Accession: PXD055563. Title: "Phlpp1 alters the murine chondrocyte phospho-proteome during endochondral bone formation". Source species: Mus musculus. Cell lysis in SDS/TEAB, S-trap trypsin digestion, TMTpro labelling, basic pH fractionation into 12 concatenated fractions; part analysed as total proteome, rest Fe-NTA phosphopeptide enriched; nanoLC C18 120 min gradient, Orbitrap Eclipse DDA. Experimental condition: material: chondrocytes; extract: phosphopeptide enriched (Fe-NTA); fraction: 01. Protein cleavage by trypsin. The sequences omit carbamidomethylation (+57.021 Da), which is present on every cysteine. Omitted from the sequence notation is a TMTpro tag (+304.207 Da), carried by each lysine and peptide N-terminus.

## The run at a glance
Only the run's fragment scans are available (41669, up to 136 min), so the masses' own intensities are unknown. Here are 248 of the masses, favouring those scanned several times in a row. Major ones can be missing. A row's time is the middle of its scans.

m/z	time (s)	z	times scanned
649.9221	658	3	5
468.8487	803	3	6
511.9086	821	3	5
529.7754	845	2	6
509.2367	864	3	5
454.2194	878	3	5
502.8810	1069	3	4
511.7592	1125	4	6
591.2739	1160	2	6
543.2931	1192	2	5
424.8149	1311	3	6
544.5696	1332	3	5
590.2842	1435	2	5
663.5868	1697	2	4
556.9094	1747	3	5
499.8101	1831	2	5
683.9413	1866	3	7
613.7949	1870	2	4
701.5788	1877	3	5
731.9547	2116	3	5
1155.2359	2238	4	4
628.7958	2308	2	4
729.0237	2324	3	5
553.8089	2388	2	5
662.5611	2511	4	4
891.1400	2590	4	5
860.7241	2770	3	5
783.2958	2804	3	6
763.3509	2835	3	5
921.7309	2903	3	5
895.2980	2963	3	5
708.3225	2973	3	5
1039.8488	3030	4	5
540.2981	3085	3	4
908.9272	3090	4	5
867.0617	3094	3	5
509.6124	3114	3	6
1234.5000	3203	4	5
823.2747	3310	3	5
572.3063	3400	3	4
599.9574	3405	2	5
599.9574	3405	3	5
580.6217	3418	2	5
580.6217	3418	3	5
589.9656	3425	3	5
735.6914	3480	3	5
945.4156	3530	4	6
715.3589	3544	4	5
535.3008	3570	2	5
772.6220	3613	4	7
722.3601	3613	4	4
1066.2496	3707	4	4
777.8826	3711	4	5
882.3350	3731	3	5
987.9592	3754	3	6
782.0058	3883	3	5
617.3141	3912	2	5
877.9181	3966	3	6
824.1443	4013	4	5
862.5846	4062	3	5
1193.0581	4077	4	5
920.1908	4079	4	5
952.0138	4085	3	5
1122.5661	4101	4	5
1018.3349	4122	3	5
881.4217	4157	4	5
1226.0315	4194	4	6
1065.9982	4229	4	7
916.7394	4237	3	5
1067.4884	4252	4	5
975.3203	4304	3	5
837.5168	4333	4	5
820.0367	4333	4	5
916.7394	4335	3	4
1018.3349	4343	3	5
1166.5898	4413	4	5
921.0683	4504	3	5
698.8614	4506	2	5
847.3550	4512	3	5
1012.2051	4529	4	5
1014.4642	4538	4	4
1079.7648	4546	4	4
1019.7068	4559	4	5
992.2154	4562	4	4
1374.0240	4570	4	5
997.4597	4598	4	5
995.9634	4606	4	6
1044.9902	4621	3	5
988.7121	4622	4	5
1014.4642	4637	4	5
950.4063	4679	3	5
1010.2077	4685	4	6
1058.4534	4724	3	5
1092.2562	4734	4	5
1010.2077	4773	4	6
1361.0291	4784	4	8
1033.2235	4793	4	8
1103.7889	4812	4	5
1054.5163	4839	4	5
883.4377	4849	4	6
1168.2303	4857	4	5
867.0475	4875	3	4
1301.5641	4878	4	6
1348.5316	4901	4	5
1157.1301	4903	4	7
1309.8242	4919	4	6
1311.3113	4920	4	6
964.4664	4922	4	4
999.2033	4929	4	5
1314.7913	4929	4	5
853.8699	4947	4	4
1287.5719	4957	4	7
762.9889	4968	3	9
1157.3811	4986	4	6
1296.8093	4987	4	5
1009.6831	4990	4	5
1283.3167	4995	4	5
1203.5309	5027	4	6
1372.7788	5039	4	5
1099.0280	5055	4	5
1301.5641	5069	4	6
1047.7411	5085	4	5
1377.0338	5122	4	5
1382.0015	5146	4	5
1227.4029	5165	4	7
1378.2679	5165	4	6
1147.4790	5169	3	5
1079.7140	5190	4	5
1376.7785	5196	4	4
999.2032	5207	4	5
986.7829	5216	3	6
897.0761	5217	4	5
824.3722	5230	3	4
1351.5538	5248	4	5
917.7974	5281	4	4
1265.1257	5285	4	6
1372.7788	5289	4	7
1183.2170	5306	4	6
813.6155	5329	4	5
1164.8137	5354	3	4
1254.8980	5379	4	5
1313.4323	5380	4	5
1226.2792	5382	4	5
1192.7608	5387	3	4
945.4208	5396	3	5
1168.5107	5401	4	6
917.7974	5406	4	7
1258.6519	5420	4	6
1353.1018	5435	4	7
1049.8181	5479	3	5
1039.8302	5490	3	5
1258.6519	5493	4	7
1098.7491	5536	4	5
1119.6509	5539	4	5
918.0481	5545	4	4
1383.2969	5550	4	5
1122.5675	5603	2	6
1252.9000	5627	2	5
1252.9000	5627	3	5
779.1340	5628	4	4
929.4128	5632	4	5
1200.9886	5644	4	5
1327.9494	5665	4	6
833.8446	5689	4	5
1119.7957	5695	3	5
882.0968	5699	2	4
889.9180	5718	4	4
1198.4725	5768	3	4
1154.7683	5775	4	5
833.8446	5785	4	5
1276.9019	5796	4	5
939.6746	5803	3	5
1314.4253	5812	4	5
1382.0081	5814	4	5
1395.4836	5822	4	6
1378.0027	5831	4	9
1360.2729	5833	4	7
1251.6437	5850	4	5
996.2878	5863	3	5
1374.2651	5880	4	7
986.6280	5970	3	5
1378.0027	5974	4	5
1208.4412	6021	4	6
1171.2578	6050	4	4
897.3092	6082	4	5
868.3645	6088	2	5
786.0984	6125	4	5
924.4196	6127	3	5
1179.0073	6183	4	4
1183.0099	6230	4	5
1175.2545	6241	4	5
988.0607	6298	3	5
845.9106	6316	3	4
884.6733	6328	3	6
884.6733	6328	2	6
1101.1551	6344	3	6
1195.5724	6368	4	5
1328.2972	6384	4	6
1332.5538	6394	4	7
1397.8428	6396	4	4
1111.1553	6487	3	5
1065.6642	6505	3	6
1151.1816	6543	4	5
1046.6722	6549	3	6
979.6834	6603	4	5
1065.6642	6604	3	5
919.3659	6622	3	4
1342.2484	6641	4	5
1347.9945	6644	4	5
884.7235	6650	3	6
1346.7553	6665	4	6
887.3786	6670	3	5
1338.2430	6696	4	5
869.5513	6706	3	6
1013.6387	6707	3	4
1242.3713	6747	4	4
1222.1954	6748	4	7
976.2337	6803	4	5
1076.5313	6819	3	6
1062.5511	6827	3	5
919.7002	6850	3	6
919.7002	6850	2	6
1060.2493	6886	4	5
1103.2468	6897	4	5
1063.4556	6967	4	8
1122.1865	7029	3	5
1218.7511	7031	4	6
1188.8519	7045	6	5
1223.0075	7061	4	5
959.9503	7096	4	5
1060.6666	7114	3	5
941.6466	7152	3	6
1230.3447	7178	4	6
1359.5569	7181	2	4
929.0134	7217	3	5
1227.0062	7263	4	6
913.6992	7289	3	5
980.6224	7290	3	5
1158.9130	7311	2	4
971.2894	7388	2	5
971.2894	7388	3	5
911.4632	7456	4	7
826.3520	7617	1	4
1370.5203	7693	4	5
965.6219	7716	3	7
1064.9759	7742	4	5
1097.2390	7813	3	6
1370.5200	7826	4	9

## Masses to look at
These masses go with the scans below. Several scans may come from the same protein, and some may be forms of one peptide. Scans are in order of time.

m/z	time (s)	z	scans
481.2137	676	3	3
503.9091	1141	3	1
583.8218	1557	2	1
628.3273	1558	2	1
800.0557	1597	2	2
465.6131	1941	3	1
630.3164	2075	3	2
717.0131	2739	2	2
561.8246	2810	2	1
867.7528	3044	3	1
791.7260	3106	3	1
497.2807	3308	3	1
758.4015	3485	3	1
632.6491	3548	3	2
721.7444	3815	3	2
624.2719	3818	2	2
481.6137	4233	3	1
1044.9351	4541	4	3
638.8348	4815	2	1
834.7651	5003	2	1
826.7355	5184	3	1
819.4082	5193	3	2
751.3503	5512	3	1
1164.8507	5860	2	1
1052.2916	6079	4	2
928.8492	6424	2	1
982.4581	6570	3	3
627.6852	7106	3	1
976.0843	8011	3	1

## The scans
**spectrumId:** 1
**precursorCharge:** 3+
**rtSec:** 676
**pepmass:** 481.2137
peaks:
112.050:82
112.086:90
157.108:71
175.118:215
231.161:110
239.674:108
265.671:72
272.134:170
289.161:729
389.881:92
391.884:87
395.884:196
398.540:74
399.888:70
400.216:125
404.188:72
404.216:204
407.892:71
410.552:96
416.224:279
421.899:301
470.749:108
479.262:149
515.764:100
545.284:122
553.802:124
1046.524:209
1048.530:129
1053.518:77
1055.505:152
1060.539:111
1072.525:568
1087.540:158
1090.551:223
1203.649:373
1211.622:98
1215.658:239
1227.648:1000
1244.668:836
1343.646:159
Fragment ions: 175.118 = y1+ | 289.161 = y2+ | 404.188 = y3+ | 231.161 = b1++ | 157.108 = y1-H2O+ | 272.134 = y2-NH3+ | 265.671 = b2-H3PO4++ | 1055.505 = b6-H3PO4+ | 112.086 = R-NH3 immonium
Interpretation: RS[Phospho]SS[Phospho]RDNR
Posterior probability: 40%
Close rivals: RS[Phospho]S[Phospho]SRDNR (35%); RSS[Phospho]S[Phospho]RDNR (5%); none of these (20%)
The peaks do not settle the modification site.

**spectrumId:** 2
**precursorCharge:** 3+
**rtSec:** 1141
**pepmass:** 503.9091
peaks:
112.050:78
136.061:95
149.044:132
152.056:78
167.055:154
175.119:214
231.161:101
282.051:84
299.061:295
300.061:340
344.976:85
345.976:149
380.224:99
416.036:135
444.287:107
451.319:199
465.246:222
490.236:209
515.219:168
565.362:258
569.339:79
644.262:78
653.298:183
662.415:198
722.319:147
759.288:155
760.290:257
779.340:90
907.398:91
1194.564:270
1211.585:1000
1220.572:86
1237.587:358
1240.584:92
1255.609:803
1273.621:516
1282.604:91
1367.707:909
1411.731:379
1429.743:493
Fragment ions: 175.119 = y1+ | 490.236 = y4+ | 653.298 = y5+ | 231.161 = b1++ | 722.319 = y6-H3PO4+ | 380.224 = b4-H3PO4++ | 662.415 = a3+
Interpretation: RQTS[Phospho]YSNNR
Posterior probability: 85%
Close rivals: none of these (15%)

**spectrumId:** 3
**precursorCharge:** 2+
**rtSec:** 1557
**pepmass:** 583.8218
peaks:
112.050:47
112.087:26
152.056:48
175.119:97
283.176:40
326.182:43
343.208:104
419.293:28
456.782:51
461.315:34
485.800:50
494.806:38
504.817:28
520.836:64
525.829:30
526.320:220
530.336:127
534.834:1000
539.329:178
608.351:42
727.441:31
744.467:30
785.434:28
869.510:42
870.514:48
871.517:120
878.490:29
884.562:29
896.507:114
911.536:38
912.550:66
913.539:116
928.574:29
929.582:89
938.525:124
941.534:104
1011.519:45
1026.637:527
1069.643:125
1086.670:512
Fragment ions: 175.119 = y1+ | 343.208 = y3+ | 539.329 = y5+ | 461.315 = b1+ | 326.182 = y3-NH3+ | 608.351 = y6-H3PO4+ | 530.336 = b2-H3PO4+ | 534.834 = prec-H3PO4++ | 112.087 = R-NH3 immonium
Interpretation: RS[Phospho]PVPAR
Posterior probability: 98%

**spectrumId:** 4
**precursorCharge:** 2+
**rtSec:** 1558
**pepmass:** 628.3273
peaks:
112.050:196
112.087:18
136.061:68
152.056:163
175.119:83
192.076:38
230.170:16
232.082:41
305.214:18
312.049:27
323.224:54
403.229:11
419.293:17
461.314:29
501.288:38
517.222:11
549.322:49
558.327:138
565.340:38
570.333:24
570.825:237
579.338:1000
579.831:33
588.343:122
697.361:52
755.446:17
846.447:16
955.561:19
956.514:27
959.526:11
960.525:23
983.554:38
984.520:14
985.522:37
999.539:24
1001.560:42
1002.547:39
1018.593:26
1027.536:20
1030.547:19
Fragment ions: 175.119 = y1+ | 403.229 = y3+ | 461.314 = b1+ | 697.361 = y6-H3PO4+ | 755.446 = b4-H3PO4+ | 983.554 = b6-H3PO4+ | 579.338 = prec-H3PO4++ | 112.087 = R-NH3 immonium | 305.214 = intact tag
Interpretation: RPQS[Phospho]VER
Posterior probability: 95%

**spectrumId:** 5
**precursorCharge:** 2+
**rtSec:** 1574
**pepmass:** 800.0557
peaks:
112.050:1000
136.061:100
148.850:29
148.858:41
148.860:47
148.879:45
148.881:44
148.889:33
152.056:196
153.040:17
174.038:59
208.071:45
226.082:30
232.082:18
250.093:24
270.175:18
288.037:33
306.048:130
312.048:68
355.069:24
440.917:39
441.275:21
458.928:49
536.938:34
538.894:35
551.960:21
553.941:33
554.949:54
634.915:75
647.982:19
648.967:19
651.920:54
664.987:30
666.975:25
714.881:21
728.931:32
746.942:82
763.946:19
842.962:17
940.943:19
Fragment ions: none
Interpretation: unassigned

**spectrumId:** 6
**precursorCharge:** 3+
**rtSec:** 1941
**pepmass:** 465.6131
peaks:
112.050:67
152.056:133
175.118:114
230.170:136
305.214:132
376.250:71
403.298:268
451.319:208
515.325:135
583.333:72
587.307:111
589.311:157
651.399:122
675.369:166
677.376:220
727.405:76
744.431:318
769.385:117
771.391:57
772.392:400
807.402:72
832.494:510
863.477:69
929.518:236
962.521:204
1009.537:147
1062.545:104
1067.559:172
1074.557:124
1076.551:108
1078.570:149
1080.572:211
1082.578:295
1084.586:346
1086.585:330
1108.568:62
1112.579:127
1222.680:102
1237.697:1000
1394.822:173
Fragment ions: 451.319 = y1+ | 651.399 = y3+ | 863.477 = y5+ | 376.250 = b1+ | 744.431 = b4+ | 515.325 = b2-NH3+ | 727.405 = b4-NH3+ | 1394.822 = prec+ | 305.214 = intact tag
Interpretation: ARPDAEK
Posterior probability: 90%

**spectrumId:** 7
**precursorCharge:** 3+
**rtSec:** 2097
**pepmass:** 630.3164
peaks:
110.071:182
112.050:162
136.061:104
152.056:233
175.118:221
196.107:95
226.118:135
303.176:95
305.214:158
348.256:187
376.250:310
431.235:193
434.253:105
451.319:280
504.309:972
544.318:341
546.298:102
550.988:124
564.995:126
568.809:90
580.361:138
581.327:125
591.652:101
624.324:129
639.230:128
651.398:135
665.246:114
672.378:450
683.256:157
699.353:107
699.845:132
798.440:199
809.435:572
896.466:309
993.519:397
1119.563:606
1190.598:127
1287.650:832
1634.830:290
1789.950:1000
Fragment ions: 175.118 = y1+ | 303.176 = y2+ | 431.235 = y3+ | 544.318 = y4+ | 672.378 = y5+ | 809.435 = y6+ | 896.466 = y7+ | 993.519 = y8+ | 376.250 = b1+ | 504.309 = b2+ | 1119.563 = y10-H3PO4+ | 1190.598 = y11-H3PO4+ | 1287.650 = y12-H3PO4+ | 798.440 = b6-H3PO4+ | 348.256 = a1+ | 226.118 = QP internal | 110.071 = H immonium | 305.214 = intact tag
Interpretation: AQPAGS[Phospho]PSHQIQQR
Posterior probability: 99%

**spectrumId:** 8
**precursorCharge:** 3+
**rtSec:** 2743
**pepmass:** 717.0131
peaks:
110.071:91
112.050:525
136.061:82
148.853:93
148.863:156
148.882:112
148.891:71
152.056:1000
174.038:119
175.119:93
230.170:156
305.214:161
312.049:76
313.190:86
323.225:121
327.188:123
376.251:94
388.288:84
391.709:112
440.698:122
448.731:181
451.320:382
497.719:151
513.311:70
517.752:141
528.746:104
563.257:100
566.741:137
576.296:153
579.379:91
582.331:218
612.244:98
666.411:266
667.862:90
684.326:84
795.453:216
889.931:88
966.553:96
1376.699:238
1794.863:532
Fragment ions: 451.320 = y1+ | 579.379 = y2+ | 666.411 = y3+ | 795.453 = y4+ | 376.251 = b1+ | 513.311 = b2+ | 440.698 = b5++ | 497.719 = b6++ | 582.331 = b3-H3PO4+ | 327.188 = b4-H3PO4++ | 391.709 = b5-H3PO4++ | 448.731 = b6-H3PO4++ | 528.746 = b7-H3PO4++ | 612.244 = b8-H2O++ | 110.071 = H immonium | 305.214 = intact tag
Interpretation: AHS[Phospho]AENCSLESQK
Posterior probability: 99%

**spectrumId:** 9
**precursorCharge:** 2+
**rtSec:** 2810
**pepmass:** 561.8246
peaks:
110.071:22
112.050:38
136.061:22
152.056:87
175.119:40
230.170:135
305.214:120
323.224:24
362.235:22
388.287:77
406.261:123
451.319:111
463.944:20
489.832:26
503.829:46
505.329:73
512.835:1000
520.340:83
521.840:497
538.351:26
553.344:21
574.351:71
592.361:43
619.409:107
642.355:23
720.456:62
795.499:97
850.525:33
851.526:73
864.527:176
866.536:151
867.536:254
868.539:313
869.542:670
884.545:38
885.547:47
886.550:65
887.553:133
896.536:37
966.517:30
Fragment ions: none
Interpretation: no confident match

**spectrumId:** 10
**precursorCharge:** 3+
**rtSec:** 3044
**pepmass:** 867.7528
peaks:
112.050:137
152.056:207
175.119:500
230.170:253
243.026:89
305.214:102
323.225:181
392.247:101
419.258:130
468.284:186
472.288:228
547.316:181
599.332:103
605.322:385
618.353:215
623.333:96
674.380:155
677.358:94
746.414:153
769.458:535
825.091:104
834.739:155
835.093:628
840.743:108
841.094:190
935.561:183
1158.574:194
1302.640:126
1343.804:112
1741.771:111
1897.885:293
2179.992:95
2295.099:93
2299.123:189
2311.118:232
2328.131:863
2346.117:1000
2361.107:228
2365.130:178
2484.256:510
Fragment ions: 175.119 = y1+ | 935.561 = y5+ | 468.284 = y5++ | 599.332 = y7++ | 419.258 = b1+ | 547.316 = b2+ | 618.353 = b3+ | 746.414 = b4+ | 677.358 = y9-H3PO4++ | 2295.099 = b15-NH3+ | 835.093 = prec-H3PO4+++ | 305.214 = intact tag
Interpretation: NQAQTSSESS[Phospho]FDKNVDR
Posterior probability: 50%
Close rivals: NQAQTSSES[Phospho]SFDKNVDR (35%)
The peaks do not settle the modification site.

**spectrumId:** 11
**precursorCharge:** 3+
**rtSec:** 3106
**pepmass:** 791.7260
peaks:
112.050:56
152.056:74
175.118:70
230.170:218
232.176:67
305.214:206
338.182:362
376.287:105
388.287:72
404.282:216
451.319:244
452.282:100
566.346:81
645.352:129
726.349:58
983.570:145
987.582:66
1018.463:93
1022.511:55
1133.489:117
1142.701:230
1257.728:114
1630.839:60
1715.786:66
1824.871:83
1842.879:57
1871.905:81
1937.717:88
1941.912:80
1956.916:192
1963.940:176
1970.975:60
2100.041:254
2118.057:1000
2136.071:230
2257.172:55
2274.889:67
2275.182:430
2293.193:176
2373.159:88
Fragment ions: 451.319 = y1+ | 566.346 = y2+ | 1142.701 = y5+ | 1257.728 = y6+ | 1630.839 = y9+ | 404.282 = b1+ | 1871.905 = y12-H3PO4+ | 645.352 = b4-H3PO4+ | 1018.463 = b7-H3PO4+ | 1133.489 = b8-H3PO4+ | 1824.871 = b12-H3PO4+ | 376.287 = a1+ | 2373.159 = prec+ | 305.214 = intact tag
Interpretation: VGS[Phospho]DEEDDSGKDK
Posterior probability: 99%

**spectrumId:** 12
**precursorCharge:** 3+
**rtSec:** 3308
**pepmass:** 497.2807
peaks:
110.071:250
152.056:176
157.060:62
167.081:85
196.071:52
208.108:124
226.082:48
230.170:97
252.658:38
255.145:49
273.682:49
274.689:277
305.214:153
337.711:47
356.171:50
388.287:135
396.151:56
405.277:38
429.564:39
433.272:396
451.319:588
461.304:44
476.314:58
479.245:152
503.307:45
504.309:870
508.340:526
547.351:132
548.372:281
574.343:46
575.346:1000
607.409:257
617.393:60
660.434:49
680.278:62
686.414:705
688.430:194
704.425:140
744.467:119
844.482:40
Fragment ions: 451.319 = y1+ | 548.372 = y2+ | 274.689 = y2++ | 433.272 = b1+ | 504.309 = b2+ | 575.346 = b3+ | 688.430 = b4+ | 617.393 = y3-H3PO4+ | 704.425 = y4-H3PO4+ | 844.482 = b6-H3PO4+ | 405.277 = a1+ | 476.314 = a2+ | 547.351 = a3+ | 660.434 = a4+ | 305.214 = intact tag
Interpretation: QAALSS[Phospho]PK
Posterior probability: 85%
Close rivals: QAALS[Phospho]SPK (15%)
The peaks do not settle the modification site.

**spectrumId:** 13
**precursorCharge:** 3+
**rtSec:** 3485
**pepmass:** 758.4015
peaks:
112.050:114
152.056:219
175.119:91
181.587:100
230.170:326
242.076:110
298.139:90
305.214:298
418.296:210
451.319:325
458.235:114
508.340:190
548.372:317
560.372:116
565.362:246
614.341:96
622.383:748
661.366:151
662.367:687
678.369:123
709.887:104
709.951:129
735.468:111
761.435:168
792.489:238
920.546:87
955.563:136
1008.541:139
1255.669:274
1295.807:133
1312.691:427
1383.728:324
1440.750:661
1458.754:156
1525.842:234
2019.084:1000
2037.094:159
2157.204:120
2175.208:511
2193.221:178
Fragment ions: 451.319 = y1+ | 508.340 = y2+ | 565.362 = y3+ | 622.383 = y4+ | 735.468 = y5+ | 792.489 = y6+ | 920.546 = y8+ | 955.563 = b7-H3PO4+ | 1255.669 = b11-H3PO4+ | 1312.691 = b12-H3PO4+ | 1383.728 = b13-H3PO4+ | 1440.750 = b14-H3PO4+ | 305.214 = intact tag
Interpretation: RPITGGS[Phospho]GGGEGAGLGGGK
Posterior probability: 80%
Close rivals: RPIT[Phospho]GGSGGGEGAGLGGGK (20%)
The peaks do not settle the modification site.

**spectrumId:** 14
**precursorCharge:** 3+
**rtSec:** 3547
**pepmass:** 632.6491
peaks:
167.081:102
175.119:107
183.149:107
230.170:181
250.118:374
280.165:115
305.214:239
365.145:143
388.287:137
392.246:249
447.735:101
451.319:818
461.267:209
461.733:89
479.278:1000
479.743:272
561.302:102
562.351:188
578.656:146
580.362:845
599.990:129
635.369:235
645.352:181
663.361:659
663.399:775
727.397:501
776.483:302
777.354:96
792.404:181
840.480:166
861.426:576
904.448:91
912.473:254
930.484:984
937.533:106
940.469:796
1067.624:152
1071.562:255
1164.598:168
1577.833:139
Fragment ions: 451.319 = y1+ | 580.362 = y2+ | 727.397 = y3+ | 840.480 = y4+ | 937.533 = y5+ | 392.246 = b1+ | 479.278 = b2+ | 663.361 = b4+ | 792.404 = b5+ | 562.351 = y2-H2O+ | 663.399 = y3-CH4SO+ | 776.483 = y4-CH4SO+ | 461.267 = b2-H2O+ | 645.352 = b4-H2O+ | 861.426 = b6-H3PO4+ | 1071.562 = b8-H3PO4+ | 635.369 = a4+ | 599.990 = prec-H3PO4+++ | 305.214 = intact tag
Interpretation: SSPSES[Phospho]PLM[Oxidation]EK
Posterior probability: 99%

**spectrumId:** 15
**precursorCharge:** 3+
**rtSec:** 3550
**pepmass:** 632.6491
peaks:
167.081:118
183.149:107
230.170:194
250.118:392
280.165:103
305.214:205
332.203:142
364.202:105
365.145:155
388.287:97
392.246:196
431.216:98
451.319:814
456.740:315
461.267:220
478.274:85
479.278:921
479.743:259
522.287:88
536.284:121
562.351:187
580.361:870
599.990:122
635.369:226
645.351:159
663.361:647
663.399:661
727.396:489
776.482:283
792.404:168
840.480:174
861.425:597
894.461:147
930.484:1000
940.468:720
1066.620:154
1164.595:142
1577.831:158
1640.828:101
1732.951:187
Same precursor as scan 14 and at about the same time. Shared peaks include that scan's b1+, b2+, b4+, b5+, y1+, y2+, y3+ and y4+.
Fragment ions: 451.319 = y1+ | 580.361 = y2+ | 727.396 = y3+ | 364.202 = y3++ | 840.480 = y4+ | 392.246 = b1+ | 479.278 = b2+ | 663.361 = b4+ | 792.404 = b5+ | 562.351 = y2-H2O+ | 663.399 = y3-CH4SO+ | 332.203 = y3-CH4SO++ | 776.482 = y4-CH4SO+ | 461.267 = b2-H2O+ | 645.351 = b4-H2O+ | 861.425 = b6-H3PO4+ | 635.369 = a4+ | 599.990 = prec-H3PO4+++ | 305.214 = intact tag
Interpretation: SSPSES[Phospho]PLM[Oxidation]EK
Posterior probability: 99%

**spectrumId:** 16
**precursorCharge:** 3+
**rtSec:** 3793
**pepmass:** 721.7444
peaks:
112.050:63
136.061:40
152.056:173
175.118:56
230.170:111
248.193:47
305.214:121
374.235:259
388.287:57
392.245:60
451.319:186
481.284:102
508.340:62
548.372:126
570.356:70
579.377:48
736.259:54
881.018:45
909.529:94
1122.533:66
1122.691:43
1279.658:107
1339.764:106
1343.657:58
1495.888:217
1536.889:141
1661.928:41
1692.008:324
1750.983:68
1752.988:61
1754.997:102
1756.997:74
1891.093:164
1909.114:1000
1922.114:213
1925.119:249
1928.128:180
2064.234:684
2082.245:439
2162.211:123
Fragment ions: 451.319 = y1+ | 579.377 = y2+ | 481.284 = y6++ | 1495.888 = y11+ | 1692.008 = y13+ | 570.356 = b3-H3PO4+ | 305.214 = intact tag
Interpretation: S[Phospho]PVPARPLPPTSQK
Posterior probability: 75%
Close rivals: SPVPARPLPPTS[Phospho]QK (10%); none of these (15%)
The peaks do not settle the modification site.

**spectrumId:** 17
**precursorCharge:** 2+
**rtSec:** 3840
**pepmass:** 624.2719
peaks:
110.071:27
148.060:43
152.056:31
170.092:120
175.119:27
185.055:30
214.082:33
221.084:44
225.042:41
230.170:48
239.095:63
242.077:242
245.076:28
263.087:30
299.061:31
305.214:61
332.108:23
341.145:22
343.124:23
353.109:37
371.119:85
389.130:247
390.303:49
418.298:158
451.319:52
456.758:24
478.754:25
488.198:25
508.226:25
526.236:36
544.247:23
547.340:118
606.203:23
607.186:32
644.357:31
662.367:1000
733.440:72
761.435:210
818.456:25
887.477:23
Fragment ions: 148.060 = y1+ | 263.087 = y2+ | 418.298 = b1+ | 547.340 = b2+ | 662.367 = b3+ | 761.435 = b4+ | 818.456 = b5+ | 245.076 = y2-H2O+ | 332.108 = y3-H3PO4+ | 389.130 = y4-H3PO4+ | 488.198 = y5-H3PO4+ | 644.357 = b3-H2O+ | 887.477 = b6-H3PO4+ | 390.303 = a1+ | 733.440 = a4+ | 305.214 = intact tag
Interpretation: IEDVGS[Phospho]DE
Posterior probability: 99%

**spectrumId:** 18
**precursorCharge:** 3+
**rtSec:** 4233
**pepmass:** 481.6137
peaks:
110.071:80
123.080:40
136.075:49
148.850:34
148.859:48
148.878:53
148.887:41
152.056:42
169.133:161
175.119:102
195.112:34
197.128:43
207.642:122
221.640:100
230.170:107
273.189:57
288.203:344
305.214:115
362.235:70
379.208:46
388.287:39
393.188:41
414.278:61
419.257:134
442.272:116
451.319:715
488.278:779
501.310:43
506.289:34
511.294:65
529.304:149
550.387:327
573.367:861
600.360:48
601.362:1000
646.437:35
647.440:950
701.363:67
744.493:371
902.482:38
Fragment ions: 451.319 = y1+ | 550.387 = y2+ | 647.440 = y3+ | 744.493 = y4+ | 362.235 = b1+ | 419.257 = b2+ | 488.278 = b3-H3PO4+ | 601.362 = b4-H3PO4+ | 169.133 = PV-CO internal | 195.112 = PP internal | 197.128 = PV internal | 305.214 = intact tag
Interpretation: GGS[Phospho]LPPVK
Posterior probability: 99%

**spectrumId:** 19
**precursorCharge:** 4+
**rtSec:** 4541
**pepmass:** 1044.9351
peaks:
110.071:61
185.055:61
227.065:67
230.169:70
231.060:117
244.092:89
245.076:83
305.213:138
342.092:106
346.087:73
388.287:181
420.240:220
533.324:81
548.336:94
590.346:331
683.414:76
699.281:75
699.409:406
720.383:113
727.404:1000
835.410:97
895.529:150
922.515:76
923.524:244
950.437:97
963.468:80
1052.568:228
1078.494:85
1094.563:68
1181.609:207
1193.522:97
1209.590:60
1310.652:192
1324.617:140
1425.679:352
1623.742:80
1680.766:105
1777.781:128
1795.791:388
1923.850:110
Fragment ions: 922.515 = y5+ | 1094.563 = y7+ | 1209.590 = y8+ | 1324.617 = y9+ | 420.240 = b1+ | 533.324 = b2+ | 590.346 = b3+ | 727.404 = b4+ | 923.524 = b6+ | 1052.568 = b7+ | 1181.609 = b8+ | 1310.652 = b9+ | 1425.679 = b10+ | 1623.742 = b12-H3PO4+ | 1680.766 = b13-H3PO4+ | 1795.791 = b14-H3PO4+ | 1923.850 = b15-H3PO4+ | 699.409 = a4+ | 895.529 = a6+ | 227.065 = ED-H2O internal | 231.060 = DD internal | 244.092 = DQ internal | 245.076 = ED internal | 346.087 = DDD internal | 548.336 = DK internal | 699.281 = PVEEED internal | 720.383 = DGDK internal | 110.071 = H immonium | 305.213 = intact tag
Interpretation: DLGHPVEEEDES[Phospho]GDQEDDDDEIDDGDKDQDI
Posterior probability: 99%

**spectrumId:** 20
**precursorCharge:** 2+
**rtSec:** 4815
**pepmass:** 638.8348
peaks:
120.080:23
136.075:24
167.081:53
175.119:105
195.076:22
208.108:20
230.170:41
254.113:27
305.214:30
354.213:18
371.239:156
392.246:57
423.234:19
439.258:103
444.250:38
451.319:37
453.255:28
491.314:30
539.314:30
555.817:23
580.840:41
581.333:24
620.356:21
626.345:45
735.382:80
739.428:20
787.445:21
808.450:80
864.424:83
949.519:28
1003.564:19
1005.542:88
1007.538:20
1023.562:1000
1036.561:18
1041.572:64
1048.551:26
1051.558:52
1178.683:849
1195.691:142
Fragment ions: 175.119 = y1+ | 371.239 = y3+ | 392.246 = b1+ | 539.314 = b2+ | 626.345 = b3+ | 739.428 = b4+ | 354.213 = y3-NH3+ | 787.445 = y7-H3PO4+ | 808.450 = b5-H3PO4+ | 120.080 = F immonium | 305.214 = intact tag
Interpretation: SFSIS[Phospho]PVR
Posterior probability: 99%

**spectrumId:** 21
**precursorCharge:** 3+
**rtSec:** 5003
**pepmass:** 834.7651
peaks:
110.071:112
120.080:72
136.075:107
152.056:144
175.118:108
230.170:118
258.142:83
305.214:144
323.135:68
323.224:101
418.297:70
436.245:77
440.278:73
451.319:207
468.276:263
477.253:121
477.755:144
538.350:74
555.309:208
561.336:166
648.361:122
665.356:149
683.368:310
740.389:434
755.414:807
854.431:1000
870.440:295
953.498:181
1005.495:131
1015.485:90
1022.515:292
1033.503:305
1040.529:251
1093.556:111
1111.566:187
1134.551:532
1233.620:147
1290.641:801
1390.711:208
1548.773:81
Fragment ions: none
Interpretation: no reliable match

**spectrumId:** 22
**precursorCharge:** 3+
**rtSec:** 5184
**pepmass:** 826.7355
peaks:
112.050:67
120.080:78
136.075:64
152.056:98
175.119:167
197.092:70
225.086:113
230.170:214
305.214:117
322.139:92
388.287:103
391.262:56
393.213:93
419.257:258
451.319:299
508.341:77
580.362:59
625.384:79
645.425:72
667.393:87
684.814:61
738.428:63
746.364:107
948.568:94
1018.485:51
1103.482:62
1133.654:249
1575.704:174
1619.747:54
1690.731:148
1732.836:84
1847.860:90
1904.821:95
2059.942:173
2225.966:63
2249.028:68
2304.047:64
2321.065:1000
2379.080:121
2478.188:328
Fragment ions: 451.319 = y1+ | 1619.747 = y10+ | 1732.836 = y11+ | 1847.860 = y12+ | 2059.942 = y14+ | 419.257 = b1+ | 746.364 = b4+ | 391.262 = a1+ | 2478.188 = prec+ | 120.080 = F immonium | 136.075 = Y immonium | 305.214 = intact tag
Interpretation: NPDDITQEEYGEFYK + a sodium ion in place of a proton (+21.982 Da) (site open)
Posterior probability: 40%
Close rivals: none of these (60%)

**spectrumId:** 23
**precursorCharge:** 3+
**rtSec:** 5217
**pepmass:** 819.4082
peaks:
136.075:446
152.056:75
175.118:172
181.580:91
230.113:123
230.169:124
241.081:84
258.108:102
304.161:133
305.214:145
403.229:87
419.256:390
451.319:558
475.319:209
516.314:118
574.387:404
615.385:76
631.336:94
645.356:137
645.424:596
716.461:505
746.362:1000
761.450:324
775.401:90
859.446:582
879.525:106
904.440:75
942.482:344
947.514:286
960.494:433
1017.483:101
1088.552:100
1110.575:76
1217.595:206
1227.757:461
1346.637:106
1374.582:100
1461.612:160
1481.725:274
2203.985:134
Fragment ions: 451.319 = y1+ | 761.450 = y3+ | 947.514 = y5+ | 1110.575 = y6+ | 419.256 = b1+ | 516.314 = b2+ | 631.336 = b3+ | 746.362 = b4+ | 859.446 = b5+ | 960.494 = b6+ | 1088.552 = b7+ | 1217.595 = b8+ | 1346.637 = b9+ | 904.440 = y12-H2O++ | 942.482 = b6-H2O+ | 230.113 = TQ internal | 258.108 = QE internal | 136.075 = Y immonium | 305.214 = intact tag
Interpretation: NPDDITQEEYGEFYK
Posterior probability: 99%

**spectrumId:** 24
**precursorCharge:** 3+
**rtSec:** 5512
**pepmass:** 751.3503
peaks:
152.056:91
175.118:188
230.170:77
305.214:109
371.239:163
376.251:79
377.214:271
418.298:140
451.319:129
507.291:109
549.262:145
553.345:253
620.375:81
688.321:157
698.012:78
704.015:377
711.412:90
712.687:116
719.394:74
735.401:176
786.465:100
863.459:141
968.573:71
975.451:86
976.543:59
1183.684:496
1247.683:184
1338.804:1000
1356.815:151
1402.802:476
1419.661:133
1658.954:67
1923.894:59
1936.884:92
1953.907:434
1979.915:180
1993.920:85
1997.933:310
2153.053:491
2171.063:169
Fragment ions: 175.118 = y1+ | 377.214 = y3+ | 549.262 = y5+ | 376.251 = b1+ | 507.291 = b2+ | 620.375 = b3+ | 735.401 = b4+ | 863.459 = b5+ | 976.543 = b6+ | 1419.661 = y13-H3PO4+ | 305.214 = intact tag
Interpretation: AMLDQLMGTS[Phospho]RDGDTTR
Posterior probability: 70%
Close rivals: AMLDQLMGT[Phospho]SRDGDTTR (30%)
The peaks do not settle the modification site.

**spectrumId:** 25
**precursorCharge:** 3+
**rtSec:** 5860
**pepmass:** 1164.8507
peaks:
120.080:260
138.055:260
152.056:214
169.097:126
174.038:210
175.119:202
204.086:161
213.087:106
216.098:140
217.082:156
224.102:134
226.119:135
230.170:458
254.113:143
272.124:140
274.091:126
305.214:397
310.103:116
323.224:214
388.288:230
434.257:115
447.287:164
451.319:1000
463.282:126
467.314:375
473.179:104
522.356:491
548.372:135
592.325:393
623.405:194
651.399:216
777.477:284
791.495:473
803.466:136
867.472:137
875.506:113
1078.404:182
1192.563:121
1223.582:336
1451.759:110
Fragment ions: none
Interpretation: no peptide assigned

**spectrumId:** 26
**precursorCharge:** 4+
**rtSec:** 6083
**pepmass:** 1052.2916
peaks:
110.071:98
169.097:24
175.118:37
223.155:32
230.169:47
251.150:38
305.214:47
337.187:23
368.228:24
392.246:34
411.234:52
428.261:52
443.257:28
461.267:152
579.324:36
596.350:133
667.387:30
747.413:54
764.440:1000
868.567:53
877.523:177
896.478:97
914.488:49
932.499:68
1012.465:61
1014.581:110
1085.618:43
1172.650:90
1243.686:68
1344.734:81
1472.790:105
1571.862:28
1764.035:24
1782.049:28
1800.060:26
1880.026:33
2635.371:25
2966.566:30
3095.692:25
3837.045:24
Fragment ions: 175.118 = y1+ | 428.261 = y4+ | 596.350 = y6+ | 667.387 = y7+ | 764.440 = y8+ | 877.523 = y9+ | 1014.581 = y10+ | 1085.618 = y11+ | 1172.650 = y12+ | 1243.686 = y13+ | 1344.734 = y14+ | 1472.790 = y15+ | 1571.862 = y16+ | 392.246 = b1+ | 1012.465 = b6+ | 411.234 = y4-NH3+ | 579.324 = y6-NH3+ | 747.413 = y8-NH3+ | 461.267 = b2-H3PO4+ | 914.488 = b6-H3PO4+ | 1880.026 = b11-H3PO4+ | 169.097 = PA internal | 223.155 = HL-CO internal | 251.150 = HL internal | 337.187 = PAPA internal | 110.071 = H immonium | 305.214 = intact tag
Interpretation: SS[Phospho]PQLDPLRKS[Phospho]PTMEQAVQTASAHLPAPAPVGR
Posterior probability: 75%
Close rivals: SS[Phospho]PQLDPLRKSPT[Phospho]MEQAVQTASAHLPAPAPVGR (20%)
The peaks do not settle the modification site.

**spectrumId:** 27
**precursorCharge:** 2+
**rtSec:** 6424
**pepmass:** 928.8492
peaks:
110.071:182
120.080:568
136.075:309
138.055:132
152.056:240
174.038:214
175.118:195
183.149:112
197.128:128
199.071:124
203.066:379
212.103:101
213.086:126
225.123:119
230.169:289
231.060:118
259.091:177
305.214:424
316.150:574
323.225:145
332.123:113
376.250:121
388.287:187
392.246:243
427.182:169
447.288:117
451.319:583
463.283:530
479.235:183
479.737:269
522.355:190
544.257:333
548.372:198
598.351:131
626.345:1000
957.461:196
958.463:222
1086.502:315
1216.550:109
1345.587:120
Fragment ions: none
Interpretation: not identified

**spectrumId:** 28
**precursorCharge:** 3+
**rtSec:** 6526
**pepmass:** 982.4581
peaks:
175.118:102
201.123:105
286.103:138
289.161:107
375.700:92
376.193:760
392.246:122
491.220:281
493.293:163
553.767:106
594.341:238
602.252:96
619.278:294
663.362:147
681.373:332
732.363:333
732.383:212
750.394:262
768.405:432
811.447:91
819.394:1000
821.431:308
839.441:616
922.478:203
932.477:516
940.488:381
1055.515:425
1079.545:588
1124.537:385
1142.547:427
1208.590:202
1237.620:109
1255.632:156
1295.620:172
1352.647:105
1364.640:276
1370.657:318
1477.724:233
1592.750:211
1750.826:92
Fragment ions: 175.118 = y1+ | 289.161 = y3+ | 376.193 = y4+ | 491.220 = y5+ | 619.278 = y6+ | 732.363 = y7+ | 819.394 = y8+ | 932.477 = y9+ | 1079.545 = y10+ | 1208.590 = y11+ | 1295.620 = y12+ | 392.246 = b1+ | 493.293 = b2+ | 594.341 = b3+ | 681.373 = b4+ | 768.405 = b5+ | 839.441 = b6+ | 940.488 = b7+ | 1055.515 = b8+ | 1142.547 = b9+ | 1255.632 = b10+ | 1370.657 = b11+ | 602.252 = y6-NH3+ | 1364.640 = y13-H3PO4+ | 1477.724 = y14-H3PO4+ | 1592.750 = y15-H3PO4+ | 663.362 = b4-H2O+ | 750.394 = b5-H2O+ | 821.431 = b6-H2O+ | 922.478 = b7-H2O+ | 1124.537 = b9-H2O+ | 1237.620 = b10-H2O+ | 1352.647 = b11-H2O+ | 811.447 = a6+ | 201.123 = SL internal
Interpretation: STTSSATDSLDLS[Phospho]SEFLSLQDSGGR
Posterior probability: 95%
Close rivals: STTSSATDSLDLSS[Phospho]EFLSLQDSGGR (5%)
The peaks do not settle the modification site.

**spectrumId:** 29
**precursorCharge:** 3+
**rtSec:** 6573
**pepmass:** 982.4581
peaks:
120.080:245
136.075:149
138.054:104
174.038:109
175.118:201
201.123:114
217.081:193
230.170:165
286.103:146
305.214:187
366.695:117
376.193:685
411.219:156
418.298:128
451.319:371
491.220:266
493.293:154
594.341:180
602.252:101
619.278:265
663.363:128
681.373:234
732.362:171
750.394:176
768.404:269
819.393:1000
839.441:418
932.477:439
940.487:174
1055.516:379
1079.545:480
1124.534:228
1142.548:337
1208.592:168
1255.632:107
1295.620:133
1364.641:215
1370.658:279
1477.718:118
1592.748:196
Same precursor as scan 28. The peaks in common include that scan's y5+, y6+, y7+, y8+, y9+, y10+, y11+ and y12+.
Fragment ions: 175.118 = y1+ | 376.193 = y4+ | 491.220 = y5+ | 619.278 = y6+ | 732.362 = y7+ | 819.393 = y8+ | 932.477 = y9+ | 1079.545 = y10+ | 1208.592 = y11+ | 1295.620 = y12+ | 493.293 = b2+ | 594.341 = b3+ | 681.373 = b4+ | 768.404 = b5+ | 839.441 = b6+ | 940.487 = b7+ | 1055.516 = b8+ | 1142.548 = b9+ | 1255.632 = b10+ | 1370.658 = b11+ | 602.252 = y6-NH3+ | 1364.641 = y13-H3PO4+ | 1477.718 = y14-H3PO4+ | 1592.748 = y15-H3PO4+ | 663.363 = b4-H2O+ | 750.394 = b5-H2O+ | 1124.534 = b9-H2O+ | 201.123 = SL internal | 217.081 = TD internal | 120.080 = F immonium | 305.214 = intact tag
Interpretation: STTSSATDSLDLS[Phospho]SEFLSLQDSGGR
Posterior probability: 90%
Close rivals: STTSSATDSLDLSS[Phospho]EFLSLQDSGGR (5%)
The peaks do not settle the modification site.

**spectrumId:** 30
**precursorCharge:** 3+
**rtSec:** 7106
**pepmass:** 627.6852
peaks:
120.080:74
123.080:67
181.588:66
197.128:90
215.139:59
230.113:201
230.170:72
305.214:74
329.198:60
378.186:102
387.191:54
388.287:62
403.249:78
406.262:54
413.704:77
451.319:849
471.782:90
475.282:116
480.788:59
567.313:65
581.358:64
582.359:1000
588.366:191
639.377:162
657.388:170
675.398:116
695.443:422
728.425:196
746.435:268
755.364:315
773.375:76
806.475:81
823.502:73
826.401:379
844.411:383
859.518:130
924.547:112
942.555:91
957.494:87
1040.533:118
Fragment ions: 451.319 = y1+ | 582.359 = y2+ | 695.443 = y3+ | 823.502 = y4+ | 924.547 = y5+ | 406.262 = b1+ | 773.375 = b4+ | 844.411 = b5+ | 957.494 = b6+ | 806.475 = y4-NH3+ | 475.282 = b2-H3PO4+ | 588.366 = b3-H3PO4+ | 675.398 = b4-H3PO4+ | 755.364 = b4-H2O+ | 746.435 = b5-H3PO4+ | 826.401 = b5-H2O+ | 859.518 = b6-H3PO4+ | 1040.533 = b7-H2O+ | 197.128 = LT-H2O internal | 215.139 = LT internal | 230.113 = TQ internal | 305.214 = intact tag
Interpretation: TS[Phospho]LSALTQLMK
Posterior probability: 98%

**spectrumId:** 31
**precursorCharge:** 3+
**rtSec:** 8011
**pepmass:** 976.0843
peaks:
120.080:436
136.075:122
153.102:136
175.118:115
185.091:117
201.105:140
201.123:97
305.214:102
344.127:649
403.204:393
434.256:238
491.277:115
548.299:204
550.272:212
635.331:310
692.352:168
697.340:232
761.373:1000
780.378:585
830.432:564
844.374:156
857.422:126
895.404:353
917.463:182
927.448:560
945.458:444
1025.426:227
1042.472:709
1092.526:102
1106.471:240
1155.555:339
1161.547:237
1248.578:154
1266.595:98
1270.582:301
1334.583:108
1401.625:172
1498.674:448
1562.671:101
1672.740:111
Fragment ions: 175.118 = y1+ | 403.204 = y5+ | 550.272 = y6+ | 697.340 = y7+ | 844.374 = y8+ | 1106.471 = y10+ | 1334.583 = y12+ | 1562.671 = y14+ | 434.256 = b1+ | 491.277 = b2+ | 548.299 = b3+ | 635.331 = b4+ | 692.352 = b5+ | 780.378 = y8-CH4SO+ | 895.404 = y9-CH4SO+ | 1042.472 = y10-CH4SO+ | 1155.555 = y11-CH4SO+ | 1270.582 = y12-CH4SO+ | 1401.625 = y13-CH4SO+ | 1498.674 = y14-CH4SO+ | 1672.740 = y16-CH4SO+ | 761.373 = b6-H3PO4+ | 945.458 = b8-H3PO4+ | 1025.426 = b8-H2O+ | 1092.526 = b9-H3PO4+ | 1266.595 = b11-H3PO4+ | 185.091 = PS internal | 344.127 = PMD internal | 120.080 = F immonium | 305.214 = intact tag
Interpretation: EGGSGS[Phospho]PSFSSPMDIFDM[Oxidation]FFGGGGR
Posterior probability: 98%

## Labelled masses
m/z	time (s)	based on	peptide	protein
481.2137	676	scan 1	RS[Phospho]SS[Phospho]RDNR (site uncertain)	Son
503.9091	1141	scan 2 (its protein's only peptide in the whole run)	RQTS[Phospho]YSNNR	Avpr1a (rests on one peptide)
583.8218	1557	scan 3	RS[Phospho]PVPAR	Lsm14a (or a close relative)
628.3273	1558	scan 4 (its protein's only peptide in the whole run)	RPQS[Phospho]VER	Ei24 (rests on one peptide)
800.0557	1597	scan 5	unknown	-
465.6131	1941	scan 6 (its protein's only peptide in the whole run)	ARPDAEK	Arpc2 (rests on one peptide)
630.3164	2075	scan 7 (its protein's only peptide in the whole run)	AQPAGS[Phospho]PSHQIQQR	Rbl2 (rests on one peptide)
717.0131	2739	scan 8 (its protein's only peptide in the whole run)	AHS[Phospho]AENCSLESQK	Fgd6 (rests on one peptide)
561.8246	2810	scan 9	unknown	-
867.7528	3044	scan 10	NQAQTSSESS[Phospho]FDKNVDR (site uncertain)	Atad2
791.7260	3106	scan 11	VGS[Phospho]DEEDDSGKDK	Hsp90ab1
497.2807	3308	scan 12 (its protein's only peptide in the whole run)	QAALSS[Phospho]PK (site uncertain)	Spty2d1 (rests on one peptide)
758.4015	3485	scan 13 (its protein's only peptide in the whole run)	RPITGGS[Phospho]GGGEGAGLGGGK (site uncertain)	Fhl3 (rests on one peptide)
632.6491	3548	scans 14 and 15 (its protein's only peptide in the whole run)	SSPSES[Phospho]PLM[Oxidation]EK	Slc20a1 (rests on one peptide)
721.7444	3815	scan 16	S[Phospho]PVPARPLPPTSQK (site uncertain)	Lsm14a
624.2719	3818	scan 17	IEDVGS[Phospho]DE	Hsp90ab1 (or a close relative)
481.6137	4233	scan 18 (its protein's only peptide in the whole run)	GGS[Phospho]LPPVK	Mta1 (rests on one peptide)
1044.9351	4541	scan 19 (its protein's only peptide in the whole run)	DLGHPVEEEDES[Phospho]GDQEDDDDEIDDGDKDQDI	Uso1 (rests on one peptide)
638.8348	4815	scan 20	SFSIS[Phospho]PVR	Son
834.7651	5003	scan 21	unknown	-
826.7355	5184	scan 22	NPDDITQEEYGEFYK with a sodium ion in place of a proton (+21.982 Da) (unlocalised) (only a guess)	Hsp90ab1, if the peptide is right
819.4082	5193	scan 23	NPDDITQEEYGEFYK	Hsp90ab1
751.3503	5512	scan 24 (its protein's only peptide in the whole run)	AMLDQLMGTS[Phospho]RDGDTTR (site uncertain)	Luc7l2 (rests on one peptide)
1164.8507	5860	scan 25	unknown	-
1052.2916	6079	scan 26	SS[Phospho]PQLDPLRKS[Phospho]PTMEQAVQTASAHLPAPAPVGR (site uncertain)	Lsm14a
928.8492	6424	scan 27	unknown	-
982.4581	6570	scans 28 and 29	STTSSATDSLDLS[Phospho]SEFLSLQDSGGR (site uncertain)	Atad2
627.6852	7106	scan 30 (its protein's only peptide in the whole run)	TS[Phospho]LSALTQLMK	Stxbp3 (rests on one peptide)
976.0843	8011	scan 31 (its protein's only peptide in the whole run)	EGGSGS[Phospho]PSFSSPMDIFDM[Oxidation]FFGGGGR	Dnaja4 (rests on one peptide)

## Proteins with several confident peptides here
- Scans 1 and 20: 2 peptides of Protein SON (Son, Q9QX47). These scans cover residues 1933-1940 and 2027-2034 of its 2444 residues.
- Scans 3, 16 and 26: 3 peptides of Protein LSM14 homolog A (Lsm14a, Q8K2F8). These scans cover residues 182-229 of its 462 residues. 1 of the peptides could also come from a close relative.
- Scans 10, 28 and 29: 2 peptides of ATPase family AAA domain-containing protein 2 (Atad2, G3X963). These scans cover residues 14-38 and 78-94 of its 1364 residues.
- Scans 11, 17 and 23: 3 peptides of Heat shock protein HSP 90-beta (Hsp90ab1, P11499). These scans cover residues 250-265 and 292-306 of its 724 residues. 1 of the peptides could also come from a close relative. Scan 22 may belong here too.